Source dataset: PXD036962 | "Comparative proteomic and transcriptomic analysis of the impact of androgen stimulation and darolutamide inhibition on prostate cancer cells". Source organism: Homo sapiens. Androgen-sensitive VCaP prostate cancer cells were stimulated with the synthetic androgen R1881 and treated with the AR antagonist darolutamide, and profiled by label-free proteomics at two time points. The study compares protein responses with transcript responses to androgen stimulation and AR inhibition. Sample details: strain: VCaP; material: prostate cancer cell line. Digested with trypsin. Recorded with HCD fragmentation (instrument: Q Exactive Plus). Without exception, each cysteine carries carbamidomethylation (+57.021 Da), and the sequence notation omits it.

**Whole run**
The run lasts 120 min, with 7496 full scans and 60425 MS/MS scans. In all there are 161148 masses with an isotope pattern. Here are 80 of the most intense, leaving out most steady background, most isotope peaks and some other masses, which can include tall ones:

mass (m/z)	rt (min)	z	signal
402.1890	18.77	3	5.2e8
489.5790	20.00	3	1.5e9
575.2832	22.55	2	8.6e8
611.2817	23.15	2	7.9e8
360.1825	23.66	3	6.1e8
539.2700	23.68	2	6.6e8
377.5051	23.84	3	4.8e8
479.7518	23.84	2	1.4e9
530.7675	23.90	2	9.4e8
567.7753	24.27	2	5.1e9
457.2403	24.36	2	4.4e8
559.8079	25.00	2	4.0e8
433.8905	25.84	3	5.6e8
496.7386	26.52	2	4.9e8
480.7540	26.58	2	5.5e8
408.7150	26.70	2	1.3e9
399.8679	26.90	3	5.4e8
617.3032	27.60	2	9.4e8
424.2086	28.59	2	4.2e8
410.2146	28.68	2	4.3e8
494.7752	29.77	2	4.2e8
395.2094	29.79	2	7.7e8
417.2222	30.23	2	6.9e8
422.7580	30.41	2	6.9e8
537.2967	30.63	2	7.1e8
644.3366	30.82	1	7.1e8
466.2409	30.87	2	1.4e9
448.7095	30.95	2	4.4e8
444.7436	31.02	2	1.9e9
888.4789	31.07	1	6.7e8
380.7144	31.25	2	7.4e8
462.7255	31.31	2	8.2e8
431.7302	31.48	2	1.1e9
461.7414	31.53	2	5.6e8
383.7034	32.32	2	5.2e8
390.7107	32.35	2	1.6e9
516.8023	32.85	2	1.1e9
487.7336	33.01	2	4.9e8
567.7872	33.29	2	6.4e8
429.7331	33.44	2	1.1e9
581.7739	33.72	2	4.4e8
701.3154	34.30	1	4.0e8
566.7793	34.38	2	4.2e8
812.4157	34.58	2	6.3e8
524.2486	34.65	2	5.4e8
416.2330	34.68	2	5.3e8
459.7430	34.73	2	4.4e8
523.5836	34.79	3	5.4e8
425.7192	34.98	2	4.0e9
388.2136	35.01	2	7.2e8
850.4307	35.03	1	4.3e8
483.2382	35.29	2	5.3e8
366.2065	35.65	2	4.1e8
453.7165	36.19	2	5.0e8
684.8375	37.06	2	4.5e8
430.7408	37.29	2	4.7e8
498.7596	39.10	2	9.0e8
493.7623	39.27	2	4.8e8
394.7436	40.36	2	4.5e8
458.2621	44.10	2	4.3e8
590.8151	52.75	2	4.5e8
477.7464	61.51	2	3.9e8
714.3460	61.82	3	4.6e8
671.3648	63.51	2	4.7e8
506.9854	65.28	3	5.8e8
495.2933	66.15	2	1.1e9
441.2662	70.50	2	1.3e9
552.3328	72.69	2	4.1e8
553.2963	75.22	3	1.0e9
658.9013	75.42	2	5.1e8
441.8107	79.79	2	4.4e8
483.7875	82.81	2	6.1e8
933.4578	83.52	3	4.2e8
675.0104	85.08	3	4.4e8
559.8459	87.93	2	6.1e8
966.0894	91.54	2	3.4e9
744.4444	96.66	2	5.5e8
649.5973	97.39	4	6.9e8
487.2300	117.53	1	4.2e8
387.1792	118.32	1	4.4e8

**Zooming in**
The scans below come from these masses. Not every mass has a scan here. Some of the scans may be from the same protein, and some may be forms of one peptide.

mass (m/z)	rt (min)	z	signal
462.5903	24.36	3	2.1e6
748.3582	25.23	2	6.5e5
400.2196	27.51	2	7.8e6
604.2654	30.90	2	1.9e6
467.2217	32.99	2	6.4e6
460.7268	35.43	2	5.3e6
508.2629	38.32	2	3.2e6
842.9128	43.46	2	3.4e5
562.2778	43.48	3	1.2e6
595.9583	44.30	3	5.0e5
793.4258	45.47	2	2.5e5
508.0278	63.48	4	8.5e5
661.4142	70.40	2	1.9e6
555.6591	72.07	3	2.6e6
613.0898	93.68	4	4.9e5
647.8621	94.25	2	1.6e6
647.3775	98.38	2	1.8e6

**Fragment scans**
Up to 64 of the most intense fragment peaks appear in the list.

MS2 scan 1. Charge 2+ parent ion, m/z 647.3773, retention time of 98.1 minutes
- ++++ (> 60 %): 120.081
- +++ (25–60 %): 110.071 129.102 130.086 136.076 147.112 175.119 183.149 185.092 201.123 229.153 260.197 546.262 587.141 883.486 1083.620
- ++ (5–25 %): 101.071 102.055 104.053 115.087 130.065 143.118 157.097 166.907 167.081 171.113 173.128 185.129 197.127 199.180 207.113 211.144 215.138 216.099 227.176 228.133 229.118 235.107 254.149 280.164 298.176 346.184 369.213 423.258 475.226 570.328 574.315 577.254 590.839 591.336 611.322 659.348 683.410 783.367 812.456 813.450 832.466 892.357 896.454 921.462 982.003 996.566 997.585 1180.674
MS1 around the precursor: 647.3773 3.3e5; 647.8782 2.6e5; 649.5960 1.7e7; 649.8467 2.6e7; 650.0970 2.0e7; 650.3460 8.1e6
Fragment matches:
102.055: imm E
120.081: imm F
129.102: y1-18
130.086: y1-17
136.076: imm Y
147.112: y1
157.097: int(PS-28)
167.081: int(PS-18)
173.128: int(SL-28)
183.149: a2
185.092: int(PS)
185.129: int(LA)
201.123: int(SL)
211.144: b2
260.197: y2
280.164: b3-18
298.176: b3
369.213: int(PSLA)
423.258: y3
570.328: y4
590.839: y10^2+
591.336: y10^2+ isotope
683.410: y5
812.456: y6
883.486: y7
996.566: y8
1083.620: y9
1180.674: y10
Leading candidate: IPSLAELFYLK
Chance of being right: 99%
From: Cilia- and flagella-associated protein 410 (CFAP410, O43822)

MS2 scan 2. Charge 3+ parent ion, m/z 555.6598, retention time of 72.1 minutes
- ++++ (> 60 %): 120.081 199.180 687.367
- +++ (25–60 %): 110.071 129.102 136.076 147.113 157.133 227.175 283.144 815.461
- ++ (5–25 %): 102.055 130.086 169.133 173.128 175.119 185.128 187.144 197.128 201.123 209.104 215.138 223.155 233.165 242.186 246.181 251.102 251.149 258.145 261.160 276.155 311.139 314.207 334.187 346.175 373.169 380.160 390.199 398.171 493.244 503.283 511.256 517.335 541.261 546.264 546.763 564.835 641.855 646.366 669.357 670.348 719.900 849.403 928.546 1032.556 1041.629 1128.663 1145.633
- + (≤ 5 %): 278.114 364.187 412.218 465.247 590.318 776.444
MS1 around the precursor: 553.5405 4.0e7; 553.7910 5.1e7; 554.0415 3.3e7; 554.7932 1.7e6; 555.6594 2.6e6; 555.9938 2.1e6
Fragment matches:
102.055: imm E
120.081: imm F
129.102: y1-18
130.086: y1-17
136.076: imm Y
147.113: y1
173.128: int(SL-28)
199.180: a2
201.123: int(SL)
227.175: b2
233.165: int(IF-28)
242.186: int(IK)
251.102: int(YS)
258.145: y2-18
261.160: int(IF)
276.155: y2
283.144: int(FY-28)
311.139: int(FY)
314.207: int(SLI)
346.175: int(YSL-18)
364.187: int(YSL)
373.169: y3-17
380.160: int(FYS-18)
390.199: y3
398.171: int(FYS)
412.218: int(PSIN)
503.283: y4
511.256: int(IFYS)
541.261: int(PSINE)
564.835: y10^2+
590.318: y5
646.366: y11^2+
669.357: y6-18
687.367: y6
719.900: y12^2+
776.444: y13^2+
815.461: y7
928.546: y8
1041.629: y9
1128.663: y10
Leading candidate: IIFYSLIKPSINEK
Chance of being right: 99%
From: ATP-dependent RNA helicase SUPV3L1, mitochondrial (SUPV3L1, Q8IYB8)

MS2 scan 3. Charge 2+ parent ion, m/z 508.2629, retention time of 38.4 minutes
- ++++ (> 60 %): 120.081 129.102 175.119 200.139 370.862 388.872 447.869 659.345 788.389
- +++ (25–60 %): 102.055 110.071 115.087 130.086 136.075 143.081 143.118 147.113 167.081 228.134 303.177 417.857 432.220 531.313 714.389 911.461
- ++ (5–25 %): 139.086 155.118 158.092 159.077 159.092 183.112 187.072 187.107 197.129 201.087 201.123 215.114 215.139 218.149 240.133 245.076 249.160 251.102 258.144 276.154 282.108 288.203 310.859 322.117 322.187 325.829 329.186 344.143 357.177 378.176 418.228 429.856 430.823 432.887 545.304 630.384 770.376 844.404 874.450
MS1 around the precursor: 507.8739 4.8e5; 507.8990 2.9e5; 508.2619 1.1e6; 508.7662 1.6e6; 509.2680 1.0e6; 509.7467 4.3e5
Fragment matches:
102.055: imm E
158.092: y1-17
175.119: y1
200.139: a2
215.114: y2-17
228.134: b2
303.177: y3
357.177: b3
432.220: y4
545.304: y5
659.345: y6
770.376: y7-18
788.389: y7
Leading candidate: NLENIEAGR
Chance of being right: 99%
From: Neurobeachin-like protein 2 (NBEAL2, Q6ZNJ1)

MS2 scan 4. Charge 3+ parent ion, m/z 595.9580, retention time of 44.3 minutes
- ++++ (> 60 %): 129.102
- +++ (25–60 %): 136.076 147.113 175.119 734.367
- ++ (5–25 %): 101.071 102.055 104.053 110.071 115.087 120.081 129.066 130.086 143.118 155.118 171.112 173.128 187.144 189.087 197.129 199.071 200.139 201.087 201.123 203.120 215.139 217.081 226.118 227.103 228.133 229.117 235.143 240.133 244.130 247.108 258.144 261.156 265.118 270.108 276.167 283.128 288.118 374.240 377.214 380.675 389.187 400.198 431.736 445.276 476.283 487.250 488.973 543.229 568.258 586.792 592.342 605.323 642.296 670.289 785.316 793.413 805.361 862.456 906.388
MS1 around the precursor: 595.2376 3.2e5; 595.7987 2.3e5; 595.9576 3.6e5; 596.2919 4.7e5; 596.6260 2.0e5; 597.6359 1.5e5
Fragment matches:
101.071: imm Q
110.071: imm H
120.081: imm F
129.102: y1-18
130.086: y1-17
136.076: imm Y
147.113: y1
235.143: a2
244.130: y2-17
261.156: y2
374.240: y3
400.198: b3
445.276: y4
543.229: int(YHNQ)
592.342: y5
642.296: b5
793.413: y7
805.361: b6
Leading candidate: VYHNQYSTNSFALNK
Chance of being right: 99%
From: Nucleosome-remodeling factor subunit BPTF (BPTF, Q12830)

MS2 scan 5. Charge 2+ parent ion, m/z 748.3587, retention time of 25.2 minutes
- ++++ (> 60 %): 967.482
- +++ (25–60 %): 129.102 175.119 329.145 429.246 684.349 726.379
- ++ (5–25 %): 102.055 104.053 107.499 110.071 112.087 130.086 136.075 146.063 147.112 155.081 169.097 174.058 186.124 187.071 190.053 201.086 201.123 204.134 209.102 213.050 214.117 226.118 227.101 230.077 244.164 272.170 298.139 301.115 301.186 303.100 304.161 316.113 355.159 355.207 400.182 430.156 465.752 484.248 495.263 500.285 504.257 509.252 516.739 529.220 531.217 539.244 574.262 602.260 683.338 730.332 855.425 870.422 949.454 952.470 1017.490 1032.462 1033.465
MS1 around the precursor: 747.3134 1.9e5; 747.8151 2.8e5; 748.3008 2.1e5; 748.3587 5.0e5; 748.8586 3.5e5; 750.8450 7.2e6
Fragment matches:
102.055: imm E
129.102: y1-18
130.086: y1-17
147.112: y1
186.124: a2
204.134: y2
214.117: b2
298.139: int(AEP)
301.115: int(NDA)
316.113: int(DAE)
329.145: b3
355.159: int(AEPG)
400.182: b4
429.246: y4
430.156: int(NDAE)
484.248: y10^2+
500.285: y5
529.220: b5
539.244: int(PGSPEA)
726.379: y7
870.422: y9
967.482: y10
Leading candidate: VNDAEPGSPEAPQGK
Chance of being right: 99%
From: ATP-dependent RNA helicase DDX51 (DDX51, Q8N8A6)

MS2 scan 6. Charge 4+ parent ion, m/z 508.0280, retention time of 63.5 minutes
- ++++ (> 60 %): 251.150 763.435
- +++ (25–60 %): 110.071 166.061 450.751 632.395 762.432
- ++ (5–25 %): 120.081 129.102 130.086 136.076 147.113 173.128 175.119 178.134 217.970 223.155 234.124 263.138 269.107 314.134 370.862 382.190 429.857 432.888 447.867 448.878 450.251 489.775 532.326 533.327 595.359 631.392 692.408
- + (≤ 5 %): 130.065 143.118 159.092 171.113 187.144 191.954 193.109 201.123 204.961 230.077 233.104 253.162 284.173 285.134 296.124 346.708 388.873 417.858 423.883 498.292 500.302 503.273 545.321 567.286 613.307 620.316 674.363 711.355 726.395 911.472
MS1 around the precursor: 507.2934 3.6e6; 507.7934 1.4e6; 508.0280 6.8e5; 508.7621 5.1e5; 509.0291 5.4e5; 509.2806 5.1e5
Fragment matches:
110.071: imm H
120.081: imm F
129.102: y1-18
130.086: y1-17
147.113: y1
173.128: a2
201.123: b2
234.124: b4-18^2+
284.173: y2
296.124: int(PTD-18)
314.134: int(PTD)
346.708: y6^2+
503.273: y9^2+
595.359: y5
613.307: b5
692.408: y6
726.395: b6
911.472: b8
Leading candidate: SIFHQLANLPTDPPTIHK
Chance of being right: 99%
From: Protein HID1 (HID1, Q8IV36)

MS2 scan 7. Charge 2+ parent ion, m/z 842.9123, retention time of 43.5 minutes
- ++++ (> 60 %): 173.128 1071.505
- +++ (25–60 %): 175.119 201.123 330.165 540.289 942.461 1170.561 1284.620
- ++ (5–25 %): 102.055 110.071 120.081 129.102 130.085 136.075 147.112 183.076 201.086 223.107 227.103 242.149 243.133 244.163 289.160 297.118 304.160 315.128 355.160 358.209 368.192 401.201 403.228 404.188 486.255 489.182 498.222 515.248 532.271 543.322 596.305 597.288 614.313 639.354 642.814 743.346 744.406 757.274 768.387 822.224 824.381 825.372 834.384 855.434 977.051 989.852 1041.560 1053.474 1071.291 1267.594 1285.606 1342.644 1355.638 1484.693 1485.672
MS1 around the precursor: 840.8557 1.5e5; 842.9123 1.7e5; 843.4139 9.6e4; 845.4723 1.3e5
Fragment matches:
102.055: imm E
110.071: imm H
173.128: a2
175.119: y1
183.076: int(EA-18)
201.086: int(EA)
201.123: b2
243.133: int(IE)
297.118: int(EAN-18)
304.160: y2
315.128: int(EAN)
330.165: b3
401.201: b4
403.228: y3
498.222: b5-17
515.248: b5
540.289: y4
596.305: b6-18
597.288: b6-17
614.313: b6
639.354: y5
642.814: y11^2+
743.346: b7
768.387: y6
834.384: prec-17^2+
855.434: y7
942.461: y8
1071.505: y9
1170.561: y10
1267.594: y11-17
1284.620: y11
1355.638: y12
1484.693: y13
Leading candidate: SIEANVESSEVHVER
Chance of being right: 99%
From: Syntaxin-12 (STX12, Q86Y82)

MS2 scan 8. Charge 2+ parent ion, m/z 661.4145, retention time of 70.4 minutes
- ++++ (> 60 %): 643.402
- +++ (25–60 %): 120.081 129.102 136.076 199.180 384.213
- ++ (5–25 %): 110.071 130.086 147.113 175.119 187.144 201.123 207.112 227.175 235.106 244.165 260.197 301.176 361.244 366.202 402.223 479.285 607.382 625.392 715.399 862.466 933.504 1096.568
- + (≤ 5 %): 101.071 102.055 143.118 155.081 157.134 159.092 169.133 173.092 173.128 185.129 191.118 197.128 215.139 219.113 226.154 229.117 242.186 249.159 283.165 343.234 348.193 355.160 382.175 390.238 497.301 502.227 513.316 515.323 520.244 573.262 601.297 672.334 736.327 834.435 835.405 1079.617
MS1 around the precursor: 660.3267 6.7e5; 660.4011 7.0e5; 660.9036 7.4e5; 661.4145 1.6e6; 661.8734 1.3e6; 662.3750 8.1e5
Fragment matches: none made
Leading candidate: not identified
A peptide near this m/z would explain some peaks: LLYAFAEATVPK, charge 2, m/z 661.87; its peaks: y1 147.113, b2 227.175, y2 244.165, y3 343.234, b3 390.238, y7 715.399, y8 862.466, y9 933.504, y10 1096.568

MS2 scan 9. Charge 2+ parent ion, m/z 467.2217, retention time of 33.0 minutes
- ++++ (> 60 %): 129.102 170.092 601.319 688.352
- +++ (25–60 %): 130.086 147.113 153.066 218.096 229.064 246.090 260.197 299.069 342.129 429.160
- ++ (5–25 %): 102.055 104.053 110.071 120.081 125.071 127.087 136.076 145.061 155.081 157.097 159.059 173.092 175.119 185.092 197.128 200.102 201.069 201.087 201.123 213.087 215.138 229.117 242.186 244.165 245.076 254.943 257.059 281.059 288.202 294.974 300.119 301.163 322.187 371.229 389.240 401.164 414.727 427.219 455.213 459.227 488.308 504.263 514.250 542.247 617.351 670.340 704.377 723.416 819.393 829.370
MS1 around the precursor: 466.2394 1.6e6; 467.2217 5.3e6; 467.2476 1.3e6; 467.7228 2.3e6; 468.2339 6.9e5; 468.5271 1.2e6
Fragment matches:
102.055: imm E
104.053: imm M
129.102: y1-18
130.086: y1-17
147.113: y1
157.097: int(SP-28)
185.092: int(SP)
213.087: int(PD)
218.096: a2
229.064: b2-17
242.186: y2-18
245.076: int(DE)
246.090: b2
260.197: y2
300.119: int(SPD)
301.163: y5^2+
342.129: int(PDE)
371.229: y3-18
389.240: y3
429.160: int(SPDE)
455.213: int(PDEI)
504.263: y4
601.319: y5
670.340: y6-18
688.352: y6
819.393: y7
Leading candidate: NMSPDEIK
Chance of being right: 99%
From: SAP30-binding protein (SAP30BP, Q9UHR5)

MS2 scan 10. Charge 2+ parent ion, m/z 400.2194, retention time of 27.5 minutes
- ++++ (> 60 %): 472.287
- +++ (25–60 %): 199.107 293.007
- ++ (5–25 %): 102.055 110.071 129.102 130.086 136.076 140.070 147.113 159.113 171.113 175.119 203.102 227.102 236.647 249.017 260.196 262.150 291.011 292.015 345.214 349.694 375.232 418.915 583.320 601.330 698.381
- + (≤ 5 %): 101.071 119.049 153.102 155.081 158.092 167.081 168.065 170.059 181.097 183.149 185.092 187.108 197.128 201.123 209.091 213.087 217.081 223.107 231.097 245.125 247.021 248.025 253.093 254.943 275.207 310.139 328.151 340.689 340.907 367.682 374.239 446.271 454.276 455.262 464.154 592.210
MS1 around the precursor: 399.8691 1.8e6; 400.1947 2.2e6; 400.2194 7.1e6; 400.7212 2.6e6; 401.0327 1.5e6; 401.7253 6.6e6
Fragment matches:
102.055: imm E
158.092: y1-17
171.113: a2
175.119: y1
181.097: b2-18
199.107: b2
201.123: int(LS)
209.091: int(PE-18)
227.102: int(PE)
236.647: y4^2+
245.125: y2-17
262.150: y2
310.139: b3-18
328.151: b3
340.689: y6-18^2+
349.694: y6^2+
375.232: y3
454.276: y4-18
455.262: y4-17
472.287: y4
583.320: y5-18
601.330: y5
698.381: y6
Leading candidate: TPEPLSR
Chance of being right: 99%
From: Protein HID1 (HID1, Q8IV36)

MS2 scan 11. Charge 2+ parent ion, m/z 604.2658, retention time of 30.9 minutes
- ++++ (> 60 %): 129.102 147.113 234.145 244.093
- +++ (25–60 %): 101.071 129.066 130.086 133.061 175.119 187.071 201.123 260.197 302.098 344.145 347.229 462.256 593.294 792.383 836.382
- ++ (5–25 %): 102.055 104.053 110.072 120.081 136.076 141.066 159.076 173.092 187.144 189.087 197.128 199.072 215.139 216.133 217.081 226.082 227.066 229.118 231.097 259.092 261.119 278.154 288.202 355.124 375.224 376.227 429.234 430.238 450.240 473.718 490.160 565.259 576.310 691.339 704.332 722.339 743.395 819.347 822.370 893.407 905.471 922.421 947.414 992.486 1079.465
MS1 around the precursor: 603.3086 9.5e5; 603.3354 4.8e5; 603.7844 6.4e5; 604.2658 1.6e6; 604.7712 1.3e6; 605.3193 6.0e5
Fragment matches:
101.071: a2
102.055: imm E
104.053: imm M
129.066: b2
129.102: y1-18
130.086: y1-17
147.113: y1
159.076: int(AD-28)
187.071: int(AD)
201.123: int(IS)
216.133: y2-18
226.082: b3-18
229.118: int(DI)
234.145: y2
244.093: b3
347.229: y3
355.124: b4-17
462.256: y4
473.718: y8-18^2+
490.160: int(NEMD)
593.294: y5
704.332: y6-18
722.339: y6
819.347: y7-17
836.382: y7
947.414: y8-17
1079.465: y9
Leading candidate: GADQNEMDISK
Chance of being right: 99%
From: Nucleosome-remodeling factor subunit BPTF (BPTF, Q12830)

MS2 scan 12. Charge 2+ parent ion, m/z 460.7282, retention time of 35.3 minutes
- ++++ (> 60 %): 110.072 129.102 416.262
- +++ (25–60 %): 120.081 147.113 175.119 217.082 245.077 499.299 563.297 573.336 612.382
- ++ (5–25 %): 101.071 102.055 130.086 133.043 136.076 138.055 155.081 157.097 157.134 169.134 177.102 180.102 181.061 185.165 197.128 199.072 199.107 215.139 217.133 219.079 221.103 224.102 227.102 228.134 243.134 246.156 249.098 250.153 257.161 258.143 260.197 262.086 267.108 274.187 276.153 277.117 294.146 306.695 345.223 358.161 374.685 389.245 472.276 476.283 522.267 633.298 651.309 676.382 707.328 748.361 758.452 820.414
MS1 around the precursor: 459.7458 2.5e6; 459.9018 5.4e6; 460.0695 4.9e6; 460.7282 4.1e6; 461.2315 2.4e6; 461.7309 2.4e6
Fragment matches:
102.055: imm E
175.119: y1
217.082: a2
245.077: b2
257.161: y2-17
274.187: y2
345.223: y3
358.161: b3
416.262: y4
499.299: y5-64
563.297: y5
612.382: y6-64
676.382: y6
Leading candidate: DELM[+15.9949]AAVR
Chance of being right: 99%
From: 26S proteasome non-ATPase regulatory subunit 6 (PSMD6, Q15008)

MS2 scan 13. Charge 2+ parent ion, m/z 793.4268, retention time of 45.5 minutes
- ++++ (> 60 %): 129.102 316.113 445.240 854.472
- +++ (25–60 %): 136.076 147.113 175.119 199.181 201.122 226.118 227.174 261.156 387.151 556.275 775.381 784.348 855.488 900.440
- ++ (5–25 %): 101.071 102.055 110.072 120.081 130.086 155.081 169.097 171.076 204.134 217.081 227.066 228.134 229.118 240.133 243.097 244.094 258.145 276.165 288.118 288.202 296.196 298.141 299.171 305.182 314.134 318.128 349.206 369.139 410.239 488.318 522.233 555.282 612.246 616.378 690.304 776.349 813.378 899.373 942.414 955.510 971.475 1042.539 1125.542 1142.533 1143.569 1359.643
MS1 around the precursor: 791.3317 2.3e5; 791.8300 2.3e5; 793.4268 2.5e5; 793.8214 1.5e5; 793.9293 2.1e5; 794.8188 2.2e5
Fragment matches:
101.071: imm Q
102.055: imm E
129.102: y1-18
130.086: y1-17
147.113: y1
199.181: a2
204.134: y2
227.174: b2
261.156: y3
296.196: b3-18
318.128: int(SET)
410.239: int(PAIQ)
445.240: y5
555.282: y6-18
556.275: y6-17
854.472: y9
955.510: y10
1042.539: y11
Leading candidate: LLSETSTPAIQPSGGK
Chance of being right: 99%
From: Isoform 5 of Synaptotagmin-like protein 2 (SYTL2, Q9HCH5-7)

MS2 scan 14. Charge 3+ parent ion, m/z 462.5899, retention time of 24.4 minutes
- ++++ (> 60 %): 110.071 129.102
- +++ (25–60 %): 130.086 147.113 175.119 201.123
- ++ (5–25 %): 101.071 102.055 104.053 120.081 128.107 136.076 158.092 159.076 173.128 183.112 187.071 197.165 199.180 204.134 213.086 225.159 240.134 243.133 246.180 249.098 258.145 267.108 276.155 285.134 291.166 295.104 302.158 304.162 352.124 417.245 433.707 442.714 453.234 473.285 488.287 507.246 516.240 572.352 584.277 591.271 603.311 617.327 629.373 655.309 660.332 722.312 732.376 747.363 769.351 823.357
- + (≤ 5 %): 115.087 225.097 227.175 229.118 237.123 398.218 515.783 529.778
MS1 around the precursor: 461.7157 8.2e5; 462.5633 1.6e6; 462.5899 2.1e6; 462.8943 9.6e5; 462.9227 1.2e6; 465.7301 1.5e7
Fragment matches:
110.071: imm H
120.081: imm F
129.102: y1-18
130.086: y1-17
147.113: y1
204.134: y2
225.159: b2-17
291.166: y3
302.158: y6^2+
398.218: int(IFH)
433.707: y9-18^2+
442.714: y9^2+
507.246: y10-18^2+
603.311: y6
660.332: y7
747.363: y8
Leading candidate: KIIFHSGPTNSGK
Chance of being right: 99%
From: ATP-dependent RNA helicase SUPV3L1, mitochondrial (SUPV3L1, Q8IYB8)

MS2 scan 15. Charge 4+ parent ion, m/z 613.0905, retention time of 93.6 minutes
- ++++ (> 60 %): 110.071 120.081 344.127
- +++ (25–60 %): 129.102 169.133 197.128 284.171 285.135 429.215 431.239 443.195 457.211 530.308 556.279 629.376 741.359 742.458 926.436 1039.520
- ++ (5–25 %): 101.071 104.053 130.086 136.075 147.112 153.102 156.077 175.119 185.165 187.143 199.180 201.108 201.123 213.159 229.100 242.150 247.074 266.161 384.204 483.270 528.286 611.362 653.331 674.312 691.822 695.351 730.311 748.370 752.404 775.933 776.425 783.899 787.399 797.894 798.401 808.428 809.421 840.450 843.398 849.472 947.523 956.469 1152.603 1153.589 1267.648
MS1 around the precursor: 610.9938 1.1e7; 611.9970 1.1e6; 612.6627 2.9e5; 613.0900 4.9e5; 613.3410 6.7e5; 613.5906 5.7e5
Fragment matches:
104.053: imm M
110.071: imm H
120.081: imm F
129.102: y1-18
130.086: y1-17
147.112: y1
169.133: a2
185.165: int(IV-28)
197.128: b2
213.159: int(IV)
229.100: int(PM)
247.074: int(MD)
266.161: y2-18
284.171: y2
285.135: int(FH)
344.127: int(PMD)
384.204: int(VFH)
431.239: y3
443.195: b4
457.211: int(PMDI)
483.270: int(VVFH)
528.286: a5
530.308: y4
556.279: b5
629.376: y5
653.331: b6
741.359: b14^2+
742.458: y6
752.404: b7
775.933: y14^2+
797.894: b15^2+
798.401: b15^2+ isotope
849.472: y15^2+
947.523: y17^2+
1039.520: b10-18
Leading candidate: VPMDIPVFTGTHADLLIVVFHK
Chance of being right: 98%
From: Protein HID1 (HID1, Q8IV36)
Likely also present: DKFEPGILQLSQWFK, charge 3, m/z 612.66; its peaks: b6 674.312, y5 695.351, b7 787.399, y6 808.428

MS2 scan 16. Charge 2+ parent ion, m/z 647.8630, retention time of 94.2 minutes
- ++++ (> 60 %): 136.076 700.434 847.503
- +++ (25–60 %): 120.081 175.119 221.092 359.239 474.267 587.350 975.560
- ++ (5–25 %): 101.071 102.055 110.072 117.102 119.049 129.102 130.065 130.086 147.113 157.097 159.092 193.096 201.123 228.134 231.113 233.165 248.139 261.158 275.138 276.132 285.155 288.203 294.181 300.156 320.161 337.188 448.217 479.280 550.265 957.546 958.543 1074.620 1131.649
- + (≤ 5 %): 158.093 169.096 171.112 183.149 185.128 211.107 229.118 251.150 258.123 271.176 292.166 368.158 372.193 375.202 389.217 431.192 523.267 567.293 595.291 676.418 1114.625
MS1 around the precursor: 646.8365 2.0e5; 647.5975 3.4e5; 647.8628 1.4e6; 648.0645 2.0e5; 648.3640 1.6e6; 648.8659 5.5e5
Fragment matches:
101.071: imm Q
120.081: imm F
129.102: int(GV-28)
136.076: imm Y
157.097: int(GV)
158.093: y1-17
175.119: y1
185.128: int(AL)
193.096: a2
201.123: int(LD-28)
221.092: b2
228.134: int(VQ)
229.118: int(LD)
233.165: int(FI-28)
248.139: int(QF-28)
261.158: int(FI)
271.176: y2-17
276.132: int(QF)
285.155: int(GVQ)
288.203: y2
292.166: a3
294.181: y5^2+
300.156: int(LDA)
320.161: b3
359.239: y3
375.202: int(VQF)
389.217: int(QFI)
431.192: b4-17
448.217: b4
474.267: y4
479.280: y8-18^2+
567.293: a5
587.350: y5
595.291: b5
700.434: y6
847.503: y7
957.546: y8-18
958.543: y8-17
975.560: y8
1074.620: y9
1114.625: y10-17
1131.649: y10
Leading candidate: YGVQFILDALR
Chance of being right: 99%
From: Neurobeachin-like protein 2 (NBEAL2, Q6ZNJ1)

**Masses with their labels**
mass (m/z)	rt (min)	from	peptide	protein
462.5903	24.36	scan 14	KIIFHSGPTNSGK	SUPV3L1
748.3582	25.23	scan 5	VNDAEPGSPEAPQGK	DDX51
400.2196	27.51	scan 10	TPEPLSR	HID1
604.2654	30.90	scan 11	GADQNEMDISK	BPTF
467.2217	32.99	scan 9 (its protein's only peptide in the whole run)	NMSPDEIK	SAP30BP (rests on one peptide)
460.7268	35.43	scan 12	DELM[+15.9949]AAVR	PSMD6
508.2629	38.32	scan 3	NLENIEAGR	NBEAL2
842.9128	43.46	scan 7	SIEANVESSEVHVER	STX12
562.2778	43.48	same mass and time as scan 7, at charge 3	SIEANVESSEVHVER	STX12
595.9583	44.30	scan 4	VYHNQYSTNSFALNK	BPTF
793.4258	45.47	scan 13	LLSETSTPAIQPSGGK	SYTL2
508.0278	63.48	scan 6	SIFHQLANLPTDPPTIHK	HID1
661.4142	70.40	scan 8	not assigned	-
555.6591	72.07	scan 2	IIFYSLIKPSINEK	SUPV3L1
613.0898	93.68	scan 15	VPMDIPVFTGTHADLLIVVFHK	HID1
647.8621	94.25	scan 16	YGVQFILDALR	NBEAL2
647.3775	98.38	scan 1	IPSLAELFYLK	CFAP410

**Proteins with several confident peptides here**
- Scans 2 and 14: 2 peptides of ATP-dependent RNA helicase SUPV3L1, mitochondrial (SUPV3L1, Q8IYB8). These scans cover residues 201-213 and 438-451 of its 786 residues.
- Scans 3 and 16: 2 peptides of Neurobeachin-like protein 2 (NBEAL2, Q6ZNJ1). These scans cover residues 91-99 and 1060-1070 of its 2754 residues.
- Scans 4 and 11: 2 peptides of Nucleosome-remodeling factor subunit BPTF (BPTF, Q12830). These scans cover residues 850-864 and 1106-1116 of its 3046 residues.
- Scans 6, 10 and 15: 3 peptides of Protein HID1 (HID1, Q8IV36). These scans cover residues 447-468, 559-576 and 584-590 of its 788 residues.